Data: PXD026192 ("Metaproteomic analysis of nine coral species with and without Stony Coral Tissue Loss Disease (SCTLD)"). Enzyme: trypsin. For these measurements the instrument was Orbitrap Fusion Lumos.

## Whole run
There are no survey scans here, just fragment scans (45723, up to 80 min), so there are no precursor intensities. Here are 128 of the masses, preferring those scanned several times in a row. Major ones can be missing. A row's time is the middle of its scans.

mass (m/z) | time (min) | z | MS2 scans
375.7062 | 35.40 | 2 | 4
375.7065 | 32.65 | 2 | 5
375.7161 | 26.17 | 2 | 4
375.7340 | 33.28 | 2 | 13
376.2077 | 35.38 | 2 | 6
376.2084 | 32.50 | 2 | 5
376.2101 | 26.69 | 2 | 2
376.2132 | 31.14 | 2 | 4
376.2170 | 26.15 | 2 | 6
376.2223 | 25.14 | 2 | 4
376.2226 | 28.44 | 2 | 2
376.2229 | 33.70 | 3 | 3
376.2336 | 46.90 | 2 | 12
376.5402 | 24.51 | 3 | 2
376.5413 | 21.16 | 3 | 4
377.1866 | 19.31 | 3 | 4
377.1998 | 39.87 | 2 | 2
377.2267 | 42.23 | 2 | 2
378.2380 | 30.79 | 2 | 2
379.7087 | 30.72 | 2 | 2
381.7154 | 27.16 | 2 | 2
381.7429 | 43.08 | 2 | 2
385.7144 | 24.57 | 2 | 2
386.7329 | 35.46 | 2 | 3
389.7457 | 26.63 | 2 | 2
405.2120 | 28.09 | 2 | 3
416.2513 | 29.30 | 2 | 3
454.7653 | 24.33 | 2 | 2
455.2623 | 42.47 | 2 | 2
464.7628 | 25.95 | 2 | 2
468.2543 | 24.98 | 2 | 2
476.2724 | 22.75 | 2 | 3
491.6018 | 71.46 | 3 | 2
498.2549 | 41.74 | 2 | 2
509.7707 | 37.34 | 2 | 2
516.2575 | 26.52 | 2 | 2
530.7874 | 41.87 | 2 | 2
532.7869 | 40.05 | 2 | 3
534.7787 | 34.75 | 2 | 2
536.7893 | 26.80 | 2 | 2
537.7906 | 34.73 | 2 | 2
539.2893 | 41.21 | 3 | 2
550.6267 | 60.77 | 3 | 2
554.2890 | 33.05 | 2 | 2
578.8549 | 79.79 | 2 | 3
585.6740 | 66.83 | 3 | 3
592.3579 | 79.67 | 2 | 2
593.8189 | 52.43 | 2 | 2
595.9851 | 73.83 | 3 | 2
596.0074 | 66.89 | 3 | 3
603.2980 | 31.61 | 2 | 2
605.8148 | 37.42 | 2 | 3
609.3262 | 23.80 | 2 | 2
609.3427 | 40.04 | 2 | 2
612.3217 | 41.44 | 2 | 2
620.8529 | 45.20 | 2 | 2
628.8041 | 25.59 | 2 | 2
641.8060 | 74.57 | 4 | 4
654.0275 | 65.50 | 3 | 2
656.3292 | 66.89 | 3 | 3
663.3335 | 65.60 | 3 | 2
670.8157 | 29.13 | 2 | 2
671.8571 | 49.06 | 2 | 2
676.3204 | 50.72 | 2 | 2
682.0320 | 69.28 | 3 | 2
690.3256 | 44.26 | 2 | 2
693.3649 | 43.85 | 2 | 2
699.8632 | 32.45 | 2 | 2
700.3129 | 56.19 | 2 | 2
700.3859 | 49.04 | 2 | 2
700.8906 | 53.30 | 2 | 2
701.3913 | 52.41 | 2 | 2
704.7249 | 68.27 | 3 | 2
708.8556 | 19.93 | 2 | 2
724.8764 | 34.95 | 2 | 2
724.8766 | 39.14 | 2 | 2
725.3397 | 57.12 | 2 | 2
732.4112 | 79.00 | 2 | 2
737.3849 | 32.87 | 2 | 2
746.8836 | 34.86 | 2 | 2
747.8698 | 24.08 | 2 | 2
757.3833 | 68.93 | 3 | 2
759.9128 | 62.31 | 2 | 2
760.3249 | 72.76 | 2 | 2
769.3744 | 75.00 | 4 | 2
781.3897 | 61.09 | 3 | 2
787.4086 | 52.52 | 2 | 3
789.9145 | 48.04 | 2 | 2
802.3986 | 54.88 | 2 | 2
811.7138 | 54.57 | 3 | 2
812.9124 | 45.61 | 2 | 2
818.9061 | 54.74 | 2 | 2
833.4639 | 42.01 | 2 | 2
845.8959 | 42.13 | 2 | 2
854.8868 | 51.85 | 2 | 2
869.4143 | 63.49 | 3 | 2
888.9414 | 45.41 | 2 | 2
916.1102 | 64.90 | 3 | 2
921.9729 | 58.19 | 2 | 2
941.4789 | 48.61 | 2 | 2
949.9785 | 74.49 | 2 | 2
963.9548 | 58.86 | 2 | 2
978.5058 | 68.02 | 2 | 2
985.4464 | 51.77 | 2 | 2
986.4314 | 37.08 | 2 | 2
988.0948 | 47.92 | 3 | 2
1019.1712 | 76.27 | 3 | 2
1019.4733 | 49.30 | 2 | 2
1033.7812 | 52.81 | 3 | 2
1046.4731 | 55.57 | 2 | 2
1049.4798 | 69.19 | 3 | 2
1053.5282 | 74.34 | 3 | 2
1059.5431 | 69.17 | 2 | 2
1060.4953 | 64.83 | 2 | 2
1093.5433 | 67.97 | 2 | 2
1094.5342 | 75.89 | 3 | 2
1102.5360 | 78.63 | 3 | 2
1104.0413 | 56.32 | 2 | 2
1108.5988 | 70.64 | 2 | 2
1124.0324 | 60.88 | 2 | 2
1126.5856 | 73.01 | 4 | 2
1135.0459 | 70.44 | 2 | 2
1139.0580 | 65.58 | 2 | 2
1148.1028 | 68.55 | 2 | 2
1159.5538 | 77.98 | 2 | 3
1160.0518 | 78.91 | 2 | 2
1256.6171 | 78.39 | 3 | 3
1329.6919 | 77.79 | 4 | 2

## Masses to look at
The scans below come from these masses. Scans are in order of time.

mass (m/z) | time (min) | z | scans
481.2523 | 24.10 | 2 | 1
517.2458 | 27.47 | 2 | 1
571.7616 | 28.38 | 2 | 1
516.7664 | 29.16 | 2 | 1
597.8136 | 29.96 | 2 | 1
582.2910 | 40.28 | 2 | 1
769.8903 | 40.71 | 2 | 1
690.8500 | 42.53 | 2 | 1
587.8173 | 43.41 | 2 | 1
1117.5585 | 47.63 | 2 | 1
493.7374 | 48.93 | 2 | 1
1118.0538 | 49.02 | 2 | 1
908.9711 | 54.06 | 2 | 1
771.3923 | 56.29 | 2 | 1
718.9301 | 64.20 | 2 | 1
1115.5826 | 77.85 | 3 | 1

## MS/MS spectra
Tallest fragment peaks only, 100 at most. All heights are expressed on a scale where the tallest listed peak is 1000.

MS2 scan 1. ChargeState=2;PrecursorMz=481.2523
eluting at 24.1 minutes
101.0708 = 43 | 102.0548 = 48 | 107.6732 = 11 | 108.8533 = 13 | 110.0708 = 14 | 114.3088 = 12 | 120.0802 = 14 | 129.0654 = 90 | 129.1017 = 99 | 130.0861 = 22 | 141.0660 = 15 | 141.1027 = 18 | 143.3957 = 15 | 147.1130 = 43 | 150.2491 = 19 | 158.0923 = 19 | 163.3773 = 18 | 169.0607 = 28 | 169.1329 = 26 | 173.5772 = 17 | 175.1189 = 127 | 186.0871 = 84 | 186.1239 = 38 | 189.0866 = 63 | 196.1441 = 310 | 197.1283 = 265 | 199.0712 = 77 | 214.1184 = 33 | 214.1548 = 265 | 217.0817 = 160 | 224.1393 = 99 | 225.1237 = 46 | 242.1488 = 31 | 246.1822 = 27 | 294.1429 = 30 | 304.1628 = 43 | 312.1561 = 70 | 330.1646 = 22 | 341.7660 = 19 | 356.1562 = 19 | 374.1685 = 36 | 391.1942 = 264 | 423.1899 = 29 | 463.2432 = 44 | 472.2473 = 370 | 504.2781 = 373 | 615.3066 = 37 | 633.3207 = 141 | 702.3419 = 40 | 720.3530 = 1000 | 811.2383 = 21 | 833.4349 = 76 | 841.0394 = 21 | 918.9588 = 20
Possible peptides:
#1 QISEISER, 50%
#2 QLSEISER, 50%
Assigned peaks under the best match: 101.0708 a1 | 102.0548 E immonium | 158.0923 y1-NH3 | 175.1189 y1 | 189.0866 internal-SE-CO | 199.0712 internal-SE-H2O | 214.1548 a2 | 217.0817 internal-SE | 224.1393 b2-H2O | 225.1237 b2-NH3 | 242.1488 b2 | 304.1628 y2 | 312.1561 b3-NH3 | 330.1646 internal-ISE | 374.1685 y3-NH3 | 391.1942 y3 | 472.2473 precursor-H2O++ | 504.2781 y4 | 615.3066 y5-H2O | 633.3207 y5 | 702.3419 y6-H2O | 720.3530 y6 | 833.4349 y7

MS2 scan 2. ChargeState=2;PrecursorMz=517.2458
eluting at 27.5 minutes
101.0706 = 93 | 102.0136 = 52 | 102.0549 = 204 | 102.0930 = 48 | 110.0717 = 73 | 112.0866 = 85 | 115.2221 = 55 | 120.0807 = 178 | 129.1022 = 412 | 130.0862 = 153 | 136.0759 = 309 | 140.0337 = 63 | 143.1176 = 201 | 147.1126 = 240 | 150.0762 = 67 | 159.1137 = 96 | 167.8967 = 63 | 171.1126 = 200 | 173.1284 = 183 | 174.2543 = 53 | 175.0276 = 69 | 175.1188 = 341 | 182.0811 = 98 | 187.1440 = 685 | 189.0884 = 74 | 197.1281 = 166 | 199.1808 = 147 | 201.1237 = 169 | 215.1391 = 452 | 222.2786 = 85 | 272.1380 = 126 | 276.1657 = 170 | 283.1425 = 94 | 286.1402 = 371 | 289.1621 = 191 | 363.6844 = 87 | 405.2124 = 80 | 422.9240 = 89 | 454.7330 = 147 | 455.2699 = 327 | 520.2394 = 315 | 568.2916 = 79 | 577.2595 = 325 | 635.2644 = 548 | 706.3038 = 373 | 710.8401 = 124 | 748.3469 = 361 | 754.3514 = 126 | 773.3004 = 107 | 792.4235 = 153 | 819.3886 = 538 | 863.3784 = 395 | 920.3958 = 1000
Possible peptides:
#1 LGDLDDETR, 99%
Assigned peaks: 102.0549 E immonium | 112.0866 R-NH3 immonium | 143.1176 a2 | 171.1126 b2 | 175.1188 y1 | 276.1657 y2 | 286.1402 b3 | 405.2124 y3 | 520.2394 y4 | 635.2644 y5 | 748.3469 y6 | 863.3784 y7 | 920.3958 y8

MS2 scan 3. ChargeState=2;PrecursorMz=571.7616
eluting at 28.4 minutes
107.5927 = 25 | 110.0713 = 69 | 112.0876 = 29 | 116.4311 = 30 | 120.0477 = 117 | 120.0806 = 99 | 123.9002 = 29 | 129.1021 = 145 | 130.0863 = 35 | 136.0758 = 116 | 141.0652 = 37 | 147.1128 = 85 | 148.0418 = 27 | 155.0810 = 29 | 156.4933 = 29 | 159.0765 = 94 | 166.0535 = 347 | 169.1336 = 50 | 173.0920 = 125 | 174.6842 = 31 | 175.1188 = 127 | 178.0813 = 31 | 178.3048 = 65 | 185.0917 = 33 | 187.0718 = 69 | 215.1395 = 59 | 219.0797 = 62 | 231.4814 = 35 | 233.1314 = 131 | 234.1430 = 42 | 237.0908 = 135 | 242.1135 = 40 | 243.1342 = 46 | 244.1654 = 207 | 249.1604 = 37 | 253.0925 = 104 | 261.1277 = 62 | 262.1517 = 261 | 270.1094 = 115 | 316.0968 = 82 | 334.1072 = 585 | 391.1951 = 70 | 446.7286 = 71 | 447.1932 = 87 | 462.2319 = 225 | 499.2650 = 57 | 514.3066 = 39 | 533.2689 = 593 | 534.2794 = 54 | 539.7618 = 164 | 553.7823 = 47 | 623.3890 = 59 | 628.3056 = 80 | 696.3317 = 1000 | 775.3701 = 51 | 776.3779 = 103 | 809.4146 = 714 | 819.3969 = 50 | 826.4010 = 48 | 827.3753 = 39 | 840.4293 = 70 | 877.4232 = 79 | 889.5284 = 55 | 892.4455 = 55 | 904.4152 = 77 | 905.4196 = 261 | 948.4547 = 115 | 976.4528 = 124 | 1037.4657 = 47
Possible peptides:
#1 DAM[+15.9949]LYAAESR, 99%
Assigned peaks: 112.0876 R-NH3 immonium | 136.0758 Y immonium | 159.0765 a2 | 175.1188 y1 | 187.0718 b2 | 219.0797 internal-AM[+15.9949] | 233.1314 internal-M[+15.9949]L-CO | 261.1277 internal-M[+15.9949]L | 262.1517 y2 | 270.1094 b3-CH4SO | 316.0968 b3-H2O | 334.1072 b3 | 391.1951 y3 | 447.1932 b4 | 462.2319 y4 | 533.2689 y5 | 539.7618 precursor-CH4SO++ | 696.3317 y6 | 809.4146 y7

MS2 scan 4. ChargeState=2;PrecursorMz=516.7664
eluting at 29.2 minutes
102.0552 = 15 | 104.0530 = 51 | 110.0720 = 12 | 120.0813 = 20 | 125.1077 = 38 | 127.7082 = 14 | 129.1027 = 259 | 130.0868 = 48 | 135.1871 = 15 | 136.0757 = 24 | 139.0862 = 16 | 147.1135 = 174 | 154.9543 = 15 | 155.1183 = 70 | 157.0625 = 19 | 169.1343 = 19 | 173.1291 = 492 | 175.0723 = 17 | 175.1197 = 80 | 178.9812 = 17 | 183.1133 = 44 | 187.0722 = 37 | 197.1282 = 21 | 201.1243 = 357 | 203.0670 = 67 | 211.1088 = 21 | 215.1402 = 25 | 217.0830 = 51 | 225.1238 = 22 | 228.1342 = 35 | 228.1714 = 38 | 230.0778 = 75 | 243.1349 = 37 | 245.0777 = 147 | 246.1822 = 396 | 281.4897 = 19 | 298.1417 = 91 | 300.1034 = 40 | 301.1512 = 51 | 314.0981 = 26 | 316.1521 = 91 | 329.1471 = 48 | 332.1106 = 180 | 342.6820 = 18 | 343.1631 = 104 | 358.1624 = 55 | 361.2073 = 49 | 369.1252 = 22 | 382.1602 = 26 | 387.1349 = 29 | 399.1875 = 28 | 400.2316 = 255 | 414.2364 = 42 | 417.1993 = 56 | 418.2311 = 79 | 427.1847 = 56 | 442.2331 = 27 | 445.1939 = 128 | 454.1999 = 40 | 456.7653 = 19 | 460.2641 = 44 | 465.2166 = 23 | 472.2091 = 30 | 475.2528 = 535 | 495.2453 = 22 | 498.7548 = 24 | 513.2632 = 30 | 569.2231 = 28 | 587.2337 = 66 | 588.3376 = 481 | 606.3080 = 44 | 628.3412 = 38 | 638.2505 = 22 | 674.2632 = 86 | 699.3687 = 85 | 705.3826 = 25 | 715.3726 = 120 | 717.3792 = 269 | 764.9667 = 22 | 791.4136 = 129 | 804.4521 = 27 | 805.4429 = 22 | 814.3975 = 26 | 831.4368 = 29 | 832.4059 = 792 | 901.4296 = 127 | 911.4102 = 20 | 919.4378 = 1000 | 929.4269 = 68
Possible peptides:
#1 LSDELGGDVK, 99%
Assigned peaks: 102.0552 E immonium | 129.1027 y1-H2O | 130.0868 y1-NH3 | 147.1135 y1 | 173.1291 a2 | 175.0723 internal-SD-CO | 183.1133 b2-H2O | 201.1243 b2 | 203.0670 internal-SD | 215.1402 internal-EL-CO | 217.0830 internal-DE-CO | 225.1238 internal-EL-H2O | 228.1342 internal-LGG | 228.1714 y2-H2O | 230.0778 internal-GGD | 243.1349 internal-EL | 245.0777 internal-DE | 246.1822 y2 | 298.1417 b3-H2O | 314.0981 internal-SDE-H2O | 316.1521 b3 | 329.1471 internal-GGDV | 332.1106 internal-SDE | 343.1631 internal-LGGD | 358.1624 internal-DEL | 361.2073 y3 | 417.1993 a4 | 418.2311 y4 | 427.1847 b4-H2O | 445.1939 b4 | 475.2528 y5 | 588.3376 y6 | 699.3687 y7-H2O | 717.3792 y7 | 814.3975 y8-H2O | 832.4059 y8 | 901.4296 y9-H2O | 919.4378 y9

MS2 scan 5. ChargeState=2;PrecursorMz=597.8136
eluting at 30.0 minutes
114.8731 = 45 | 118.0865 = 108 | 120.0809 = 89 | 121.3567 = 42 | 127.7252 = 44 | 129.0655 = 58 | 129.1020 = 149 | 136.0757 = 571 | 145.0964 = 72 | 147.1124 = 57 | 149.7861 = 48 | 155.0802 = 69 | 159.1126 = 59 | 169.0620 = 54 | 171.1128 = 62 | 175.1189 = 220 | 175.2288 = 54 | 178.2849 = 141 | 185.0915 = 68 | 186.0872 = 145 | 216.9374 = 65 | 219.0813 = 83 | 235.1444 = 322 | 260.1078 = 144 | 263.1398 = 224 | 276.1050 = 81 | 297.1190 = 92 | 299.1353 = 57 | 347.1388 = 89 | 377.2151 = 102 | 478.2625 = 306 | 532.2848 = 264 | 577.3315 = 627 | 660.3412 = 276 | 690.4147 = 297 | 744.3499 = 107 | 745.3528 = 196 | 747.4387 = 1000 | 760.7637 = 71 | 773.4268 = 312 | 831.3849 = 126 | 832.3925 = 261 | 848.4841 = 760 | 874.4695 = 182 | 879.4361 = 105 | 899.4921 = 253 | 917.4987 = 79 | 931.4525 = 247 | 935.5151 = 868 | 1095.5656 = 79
Possible peptides:
#1 AGMSTGIVTTTR, 99%
Assigned peaks: 129.0655 b2 | 171.1128 internal-GI | 175.1189 y1 | 219.0813 internal-MS | 260.1078 b3 | 347.1388 b4 | 377.2151 y3 | 478.2625 y4 | 577.3315 y5 | 690.4147 y6 | 747.4387 y7 | 848.4841 y8 | 917.4987 y9-H2O | 935.5151 y9

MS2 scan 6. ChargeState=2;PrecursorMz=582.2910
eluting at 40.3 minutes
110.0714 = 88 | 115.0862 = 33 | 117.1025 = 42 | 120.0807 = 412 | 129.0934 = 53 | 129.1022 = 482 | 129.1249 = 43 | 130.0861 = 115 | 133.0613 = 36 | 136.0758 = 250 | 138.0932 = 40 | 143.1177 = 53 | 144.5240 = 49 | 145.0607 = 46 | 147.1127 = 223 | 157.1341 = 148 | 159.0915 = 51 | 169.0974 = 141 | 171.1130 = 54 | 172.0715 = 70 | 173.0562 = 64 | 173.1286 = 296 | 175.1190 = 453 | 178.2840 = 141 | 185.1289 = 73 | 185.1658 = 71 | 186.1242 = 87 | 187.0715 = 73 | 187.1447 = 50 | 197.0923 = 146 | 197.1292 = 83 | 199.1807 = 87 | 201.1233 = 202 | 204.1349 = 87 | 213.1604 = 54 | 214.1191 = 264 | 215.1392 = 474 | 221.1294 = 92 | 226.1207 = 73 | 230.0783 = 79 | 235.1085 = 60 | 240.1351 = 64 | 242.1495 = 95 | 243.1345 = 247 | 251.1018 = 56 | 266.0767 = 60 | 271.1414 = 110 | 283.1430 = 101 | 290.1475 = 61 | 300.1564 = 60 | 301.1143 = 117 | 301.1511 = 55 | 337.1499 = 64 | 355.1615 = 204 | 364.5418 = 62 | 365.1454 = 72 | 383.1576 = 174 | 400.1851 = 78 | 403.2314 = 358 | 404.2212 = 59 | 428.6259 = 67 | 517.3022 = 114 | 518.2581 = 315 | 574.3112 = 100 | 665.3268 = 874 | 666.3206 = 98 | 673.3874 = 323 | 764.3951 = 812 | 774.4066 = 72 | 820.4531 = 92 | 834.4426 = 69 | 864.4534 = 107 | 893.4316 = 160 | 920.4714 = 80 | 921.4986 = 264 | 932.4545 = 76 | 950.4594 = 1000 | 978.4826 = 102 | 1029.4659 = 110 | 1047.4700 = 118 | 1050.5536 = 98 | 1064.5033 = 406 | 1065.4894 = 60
Possible peptides:
#1 VNGEVFDLDR, 99%
Assigned peaks: 120.0807 F immonium | 172.0715 internal-NG | 175.1190 y1 | 186.1242 a2 | 187.0715 internal-GE | 197.0923 b2-NH3 | 214.1191 b2 | 271.1414 b3 | 290.1475 y2 | 301.1143 internal-NGE | 383.1576 b4-NH3 | 400.1851 b4 | 403.2314 y3 | 518.2581 y4 | 665.3268 y5 | 764.3951 y6 | 893.4316 y7 | 932.4545 y8-H2O | 950.4594 y8 | 1047.4700 y9-NH3 | 1064.5033 y9

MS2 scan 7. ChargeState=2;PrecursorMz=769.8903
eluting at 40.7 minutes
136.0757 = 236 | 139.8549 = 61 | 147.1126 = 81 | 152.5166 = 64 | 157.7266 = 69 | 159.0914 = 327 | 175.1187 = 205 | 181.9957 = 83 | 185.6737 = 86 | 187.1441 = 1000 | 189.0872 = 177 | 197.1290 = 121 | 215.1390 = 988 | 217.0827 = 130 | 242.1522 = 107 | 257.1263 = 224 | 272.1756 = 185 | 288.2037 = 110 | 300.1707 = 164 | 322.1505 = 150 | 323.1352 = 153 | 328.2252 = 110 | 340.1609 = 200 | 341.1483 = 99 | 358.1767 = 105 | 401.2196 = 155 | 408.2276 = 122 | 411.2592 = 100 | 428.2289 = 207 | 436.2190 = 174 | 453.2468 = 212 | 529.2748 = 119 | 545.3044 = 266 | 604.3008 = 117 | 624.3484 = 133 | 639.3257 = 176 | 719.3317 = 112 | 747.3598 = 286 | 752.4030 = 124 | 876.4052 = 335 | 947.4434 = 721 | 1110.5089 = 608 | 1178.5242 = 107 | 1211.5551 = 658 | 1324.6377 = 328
Possible peptides:
#1 TIITYAESDQELR, 99%
Assigned peaks: 136.0757 Y immonium | 175.1187 y1 | 187.1441 a2 | 189.0872 internal-ES-CO | 197.1290 b2-H2O | 215.1390 b2 | 217.0827 internal-ES | 288.2037 y2 | 328.2252 b3 | 411.2592 b4-H2O | 545.3044 y4 | 747.3598 y6 | 876.4052 y7 | 947.4434 y8 | 1110.5089 y9 | 1211.5551 y10 | 1324.6377 y11

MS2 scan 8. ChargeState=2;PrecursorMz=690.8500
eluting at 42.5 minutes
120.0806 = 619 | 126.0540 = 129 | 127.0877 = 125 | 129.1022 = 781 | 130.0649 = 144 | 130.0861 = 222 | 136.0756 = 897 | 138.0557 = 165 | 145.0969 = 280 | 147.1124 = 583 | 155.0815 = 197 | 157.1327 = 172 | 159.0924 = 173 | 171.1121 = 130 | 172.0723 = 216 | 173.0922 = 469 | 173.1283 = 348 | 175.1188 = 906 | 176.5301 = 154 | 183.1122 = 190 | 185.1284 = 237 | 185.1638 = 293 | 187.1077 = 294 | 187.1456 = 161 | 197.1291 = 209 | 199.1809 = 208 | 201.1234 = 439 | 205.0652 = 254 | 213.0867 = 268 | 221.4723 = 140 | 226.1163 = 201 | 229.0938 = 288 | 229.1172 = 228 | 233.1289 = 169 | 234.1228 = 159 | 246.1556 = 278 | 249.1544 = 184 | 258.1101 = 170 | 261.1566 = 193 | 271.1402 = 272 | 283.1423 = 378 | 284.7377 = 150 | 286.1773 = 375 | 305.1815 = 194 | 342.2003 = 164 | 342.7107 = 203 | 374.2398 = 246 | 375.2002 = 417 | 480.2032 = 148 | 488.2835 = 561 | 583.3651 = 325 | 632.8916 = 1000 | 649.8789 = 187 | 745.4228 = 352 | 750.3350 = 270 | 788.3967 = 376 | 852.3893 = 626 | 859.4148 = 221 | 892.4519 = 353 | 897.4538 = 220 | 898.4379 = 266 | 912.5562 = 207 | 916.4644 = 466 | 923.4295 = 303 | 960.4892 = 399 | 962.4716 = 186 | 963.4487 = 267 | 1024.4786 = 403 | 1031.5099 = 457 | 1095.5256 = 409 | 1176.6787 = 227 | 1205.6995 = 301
Possible peptides:
#1 TAIATAAM[+15.9949]EMLGGK, 55%
#2 TAIATAAMEM[+15.9949]LGGK, 45%
Assigned peaks under the best match: 129.1022 y1-H2O | 130.0861 y1-NH3 | 145.0969 a2 | 147.1124 y1 | 155.0815 b2-H2O | 173.0922 b2 | 187.1077 y2-NH3 | 261.1566 y3 | 286.1773 b3 | 374.2398 y4 | 788.3967 y8-CH4SO | 852.3893 y8 | 923.4295 y9 | 1024.4786 y10 | 1095.5256 y11

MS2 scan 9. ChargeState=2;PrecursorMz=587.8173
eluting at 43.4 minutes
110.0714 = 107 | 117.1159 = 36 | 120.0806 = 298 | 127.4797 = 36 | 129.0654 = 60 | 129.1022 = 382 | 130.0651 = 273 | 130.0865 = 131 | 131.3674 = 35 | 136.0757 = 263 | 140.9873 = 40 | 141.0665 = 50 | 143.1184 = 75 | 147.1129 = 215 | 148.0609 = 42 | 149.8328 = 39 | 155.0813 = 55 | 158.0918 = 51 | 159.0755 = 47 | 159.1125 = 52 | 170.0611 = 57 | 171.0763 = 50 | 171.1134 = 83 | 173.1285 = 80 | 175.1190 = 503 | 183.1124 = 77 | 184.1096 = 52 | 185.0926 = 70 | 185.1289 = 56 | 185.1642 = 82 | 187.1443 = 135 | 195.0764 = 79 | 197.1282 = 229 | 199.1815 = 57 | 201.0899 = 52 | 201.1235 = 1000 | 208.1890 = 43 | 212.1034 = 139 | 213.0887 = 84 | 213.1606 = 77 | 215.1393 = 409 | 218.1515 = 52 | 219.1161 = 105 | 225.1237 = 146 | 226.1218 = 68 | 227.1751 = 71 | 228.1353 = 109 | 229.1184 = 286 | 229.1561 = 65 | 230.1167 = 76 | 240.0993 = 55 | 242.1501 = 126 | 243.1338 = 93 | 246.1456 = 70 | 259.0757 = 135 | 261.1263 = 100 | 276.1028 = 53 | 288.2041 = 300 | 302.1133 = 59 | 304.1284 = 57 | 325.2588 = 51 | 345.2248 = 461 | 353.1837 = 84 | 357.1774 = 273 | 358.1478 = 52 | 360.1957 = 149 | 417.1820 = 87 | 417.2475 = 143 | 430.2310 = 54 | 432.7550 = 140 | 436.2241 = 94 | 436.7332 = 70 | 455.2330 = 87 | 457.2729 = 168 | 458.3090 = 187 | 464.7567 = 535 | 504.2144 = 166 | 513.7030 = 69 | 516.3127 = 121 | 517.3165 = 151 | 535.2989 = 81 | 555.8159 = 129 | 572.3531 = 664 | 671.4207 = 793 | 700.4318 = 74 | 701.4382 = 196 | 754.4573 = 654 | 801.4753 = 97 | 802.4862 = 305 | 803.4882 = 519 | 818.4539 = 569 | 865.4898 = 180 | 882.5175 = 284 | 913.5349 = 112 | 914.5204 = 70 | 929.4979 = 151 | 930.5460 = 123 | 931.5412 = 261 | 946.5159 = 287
Possible peptides:
#1 DLQM[+15.9949]VNIGLR, 99%
Assigned peaks: 158.0918 y1-NH3 | 175.1190 y1 | 201.1235 a2 | 229.1184 b2 | 288.2041 y2 | 345.2248 y3 | 357.1774 b3 | 458.3090 y4 | 504.2144 b4 | 555.8159 precursor-CH4SO++ | 572.3531 y5 | 671.4207 y6 | 754.4573 y7-CH4SO | 818.4539 y7 | 882.5175 y8-CH4SO | 946.5159 y8

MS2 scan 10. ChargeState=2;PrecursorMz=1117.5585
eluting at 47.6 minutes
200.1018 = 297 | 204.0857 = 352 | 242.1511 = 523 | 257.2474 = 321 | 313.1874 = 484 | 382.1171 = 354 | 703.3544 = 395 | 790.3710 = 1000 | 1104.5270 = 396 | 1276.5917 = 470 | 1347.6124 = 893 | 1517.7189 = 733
Possible peptides:
#1 AGIAQLYGIAGDTNVSGDQQQK, 90%
Assigned peaks: 200.1018 internal-AQ | 242.1511 b3 | 313.1874 b4 | 790.3710 y7 | 1104.5270 y10 | 1276.5917 y12 | 1347.6124 y13 | 1517.7189 y15

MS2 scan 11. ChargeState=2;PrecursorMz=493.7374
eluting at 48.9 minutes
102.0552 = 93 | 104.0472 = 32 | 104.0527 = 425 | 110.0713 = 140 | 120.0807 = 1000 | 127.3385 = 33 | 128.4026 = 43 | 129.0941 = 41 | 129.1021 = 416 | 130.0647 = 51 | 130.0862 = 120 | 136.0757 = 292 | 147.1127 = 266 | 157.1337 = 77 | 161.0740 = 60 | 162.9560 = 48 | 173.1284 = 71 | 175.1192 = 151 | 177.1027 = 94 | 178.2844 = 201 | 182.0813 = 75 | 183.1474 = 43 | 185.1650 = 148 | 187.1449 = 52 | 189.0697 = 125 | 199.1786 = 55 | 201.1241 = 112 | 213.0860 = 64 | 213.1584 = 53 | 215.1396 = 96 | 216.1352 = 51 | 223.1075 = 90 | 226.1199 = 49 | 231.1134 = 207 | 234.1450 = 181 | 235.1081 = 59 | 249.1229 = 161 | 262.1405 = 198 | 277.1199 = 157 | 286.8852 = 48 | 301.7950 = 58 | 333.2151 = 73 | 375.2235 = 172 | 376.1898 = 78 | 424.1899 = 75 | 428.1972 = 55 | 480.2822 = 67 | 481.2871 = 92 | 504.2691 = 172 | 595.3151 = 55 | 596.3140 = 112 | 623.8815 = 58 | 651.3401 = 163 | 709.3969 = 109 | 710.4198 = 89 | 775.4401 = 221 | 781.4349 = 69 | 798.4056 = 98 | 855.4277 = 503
Possible peptides:
#1 MGFFELDK, 99%
Assigned peaks: 102.0552 E immonium | 104.0527 M immonium | 120.0807 F immonium | 129.1021 y1-H2O | 130.0862 y1-NH3 | 147.1127 y1 | 161.0740 a2 | 189.0697 b2 | 249.1229 internal-FE-CO | 262.1405 y2 | 277.1199 internal-FE | 375.2235 y3 | 424.1899 internal-FFE | 504.2691 y4 | 651.3401 y5 | 798.4056 y6 | 855.4277 y7

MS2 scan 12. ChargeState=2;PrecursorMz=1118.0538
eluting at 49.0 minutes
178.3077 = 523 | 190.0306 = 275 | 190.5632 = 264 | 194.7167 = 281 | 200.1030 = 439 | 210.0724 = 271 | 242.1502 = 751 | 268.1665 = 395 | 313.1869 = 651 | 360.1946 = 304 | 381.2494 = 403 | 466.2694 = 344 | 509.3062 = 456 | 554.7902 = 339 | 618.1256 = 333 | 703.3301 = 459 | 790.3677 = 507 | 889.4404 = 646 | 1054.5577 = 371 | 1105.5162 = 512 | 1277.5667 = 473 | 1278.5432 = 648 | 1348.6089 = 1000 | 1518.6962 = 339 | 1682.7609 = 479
Relative to scan 10, this peptide measures about 0.99 Da heavier. Shared peaks include that scan's b3, b4 and y7. Moved by the same mass: that scan's y10 to 1105.5162, y12 to 1277.5667, y13 to 1348.6089, y15 to 1518.6962.
Possible peptides:
#1 AGIAQLYGIAGDTN[+0.9840]VSGDQQQK, 90%
Assigned peaks: 200.1030 internal-AQ | 242.1502 b3 | 313.1869 b4 | 703.3301 y6 | 790.3677 y7 | 889.4404 y8 | 1105.5162 y10 | 1277.5667 y12 | 1348.6089 y13 | 1518.6962 y15

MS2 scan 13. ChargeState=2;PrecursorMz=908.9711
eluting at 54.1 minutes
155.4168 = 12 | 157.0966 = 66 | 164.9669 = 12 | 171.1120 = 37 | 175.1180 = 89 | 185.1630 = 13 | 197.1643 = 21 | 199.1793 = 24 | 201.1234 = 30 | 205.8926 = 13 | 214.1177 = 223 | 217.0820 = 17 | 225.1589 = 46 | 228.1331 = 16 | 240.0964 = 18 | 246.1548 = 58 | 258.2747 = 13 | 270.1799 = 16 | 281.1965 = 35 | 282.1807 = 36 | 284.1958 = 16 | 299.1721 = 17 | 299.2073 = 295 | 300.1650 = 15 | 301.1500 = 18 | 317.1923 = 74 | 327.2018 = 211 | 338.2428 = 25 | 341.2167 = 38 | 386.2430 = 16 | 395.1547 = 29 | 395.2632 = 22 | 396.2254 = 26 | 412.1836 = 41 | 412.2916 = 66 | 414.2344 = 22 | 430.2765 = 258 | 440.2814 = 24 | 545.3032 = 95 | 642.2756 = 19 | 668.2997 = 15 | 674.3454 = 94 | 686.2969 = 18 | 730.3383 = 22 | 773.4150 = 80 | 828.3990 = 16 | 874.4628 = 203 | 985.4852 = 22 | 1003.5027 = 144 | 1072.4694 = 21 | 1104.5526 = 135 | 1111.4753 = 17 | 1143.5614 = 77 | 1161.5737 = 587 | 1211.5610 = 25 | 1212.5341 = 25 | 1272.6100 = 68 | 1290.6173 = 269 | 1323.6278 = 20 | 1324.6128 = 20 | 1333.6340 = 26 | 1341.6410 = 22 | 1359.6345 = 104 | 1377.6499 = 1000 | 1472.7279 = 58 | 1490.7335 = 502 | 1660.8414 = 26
Possible peptides:
#1 GVGIISEGTETVEDIAAR, 99%
Assigned peaks: 157.0966 b2 | 171.1120 internal-GI | 175.1180 y1 | 201.1234 internal-IS | 214.1177 b3 | 217.0820 internal-SE | 246.1548 y2 | 270.1799 internal-VGI | 284.1958 internal-GII | 299.2073 a4 | 300.1650 y3-NH3 | 317.1923 y3 | 327.2018 b4 | 412.2916 a5 | 430.2765 y4 | 440.2814 b5 | 545.3032 y5 | 674.3454 y6 | 773.4150 y7 | 874.4628 y8 | 985.4852 y9-H2O | 1003.5027 y9 | 1104.5526 y10 | 1143.5614 y11-H2O | 1161.5737 y11 | 1290.6173 y12 | 1359.6345 y13-H2O | 1377.6499 y13 | 1472.7279 y14-H2O | 1490.7335 y14 | 1660.8414 y16

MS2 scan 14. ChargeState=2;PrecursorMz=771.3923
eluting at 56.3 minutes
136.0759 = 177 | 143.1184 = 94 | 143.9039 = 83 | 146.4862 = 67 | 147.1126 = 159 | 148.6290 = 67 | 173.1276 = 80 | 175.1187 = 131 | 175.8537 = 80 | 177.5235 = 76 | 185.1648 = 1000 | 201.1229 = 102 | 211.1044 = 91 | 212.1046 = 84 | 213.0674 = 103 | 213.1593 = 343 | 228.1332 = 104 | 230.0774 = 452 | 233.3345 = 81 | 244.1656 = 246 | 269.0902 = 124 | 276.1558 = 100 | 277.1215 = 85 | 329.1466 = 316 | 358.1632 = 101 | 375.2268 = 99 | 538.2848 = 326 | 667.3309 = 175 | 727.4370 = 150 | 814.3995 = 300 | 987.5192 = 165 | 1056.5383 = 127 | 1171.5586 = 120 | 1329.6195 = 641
Possible peptides:
#1 VLGTDELFEYVEK, 99%
Assigned peaks: 136.0759 Y immonium | 147.1126 y1 | 185.1648 a2 | 213.1593 b2 | 276.1558 y2 | 358.1632 internal-DEL | 375.2268 y3 | 538.2848 y4 | 667.3309 y5 | 814.3995 y6 | 1056.5383 y8 | 1171.5586 y9 | 1329.6195 y11

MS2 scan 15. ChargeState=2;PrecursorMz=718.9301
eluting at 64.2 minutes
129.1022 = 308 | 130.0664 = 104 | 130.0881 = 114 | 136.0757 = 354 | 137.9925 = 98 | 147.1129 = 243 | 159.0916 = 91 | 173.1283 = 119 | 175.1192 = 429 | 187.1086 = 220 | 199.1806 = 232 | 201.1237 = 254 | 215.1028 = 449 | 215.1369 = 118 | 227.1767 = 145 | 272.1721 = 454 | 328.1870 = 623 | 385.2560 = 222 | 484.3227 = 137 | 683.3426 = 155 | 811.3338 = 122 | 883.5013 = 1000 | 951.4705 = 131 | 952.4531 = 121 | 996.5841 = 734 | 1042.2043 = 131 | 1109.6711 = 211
Possible peptides:
#1 DVLLLGNDLVLPR, 99%
Assigned peaks: 175.1192 y1 | 187.1086 a2 | 199.1806 internal-LL-CO | 215.1028 b2 | 227.1767 internal-LL | 272.1721 y2 | 328.1870 b3 | 385.2560 y3 | 484.3227 y4 | 883.5013 y8 | 996.5841 y9 | 1109.6711 y10

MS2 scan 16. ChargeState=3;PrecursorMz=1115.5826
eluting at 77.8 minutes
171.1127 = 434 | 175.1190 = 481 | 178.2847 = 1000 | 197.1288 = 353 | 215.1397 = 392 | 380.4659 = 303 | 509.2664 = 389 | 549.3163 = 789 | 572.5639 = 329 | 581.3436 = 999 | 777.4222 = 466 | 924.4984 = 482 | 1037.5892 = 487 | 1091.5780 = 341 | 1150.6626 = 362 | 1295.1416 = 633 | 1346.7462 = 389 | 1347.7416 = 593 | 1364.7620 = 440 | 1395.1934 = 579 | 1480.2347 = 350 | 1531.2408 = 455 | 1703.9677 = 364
Possible peptides:
#1 VALTGLTVAEYFRDEEGQDVLLFIDNIFR isolated at M+1, 90%
Assigned peaks: 171.1127 b2 | 175.1190 y1 | 197.1288 internal-LT-H2O | 215.1397 internal-LT | 549.3163 y4 | 777.4222 y6 | 924.4984 y7 | 1037.5892 y8 | 1150.6626 y9 | 1295.1416 y21++ | 1346.7462 y11-H2O | 1347.7416 y11-NH3 | 1364.7620 y11 | 1395.1934 y23++ | 1480.2347 y25++

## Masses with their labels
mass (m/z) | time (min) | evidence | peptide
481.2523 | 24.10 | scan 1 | QISEISER (I or L uncertain)
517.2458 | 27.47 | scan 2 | LGDLDDETR
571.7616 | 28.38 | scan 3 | DAM[+15.9949]LYAAESR
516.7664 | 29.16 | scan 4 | LSDELGGDVK
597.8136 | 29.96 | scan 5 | AGMSTGIVTTTR
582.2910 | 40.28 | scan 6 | VNGEVFDLDR
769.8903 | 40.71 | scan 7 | TIITYAESDQELR
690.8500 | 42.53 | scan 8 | TAIATAAM[+15.9949]EMLGGK (site uncertain)
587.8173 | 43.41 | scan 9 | DLQM[+15.9949]VNIGLR
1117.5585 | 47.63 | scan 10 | AGIAQLYGIAGDTNVSGDQQQK
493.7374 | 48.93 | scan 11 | MGFFELDK
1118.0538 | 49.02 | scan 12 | AGIAQLYGIAGDTN[+0.9840]VSGDQQQK
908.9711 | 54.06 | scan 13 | GVGIISEGTETVEDIAAR
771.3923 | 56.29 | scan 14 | VLGTDELFEYVEK
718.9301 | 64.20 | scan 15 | DVLLLGNDLVLPR
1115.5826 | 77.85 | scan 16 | VALTGLTVAEYFRDEEGQDVLLFIDNIFR isolated at M+1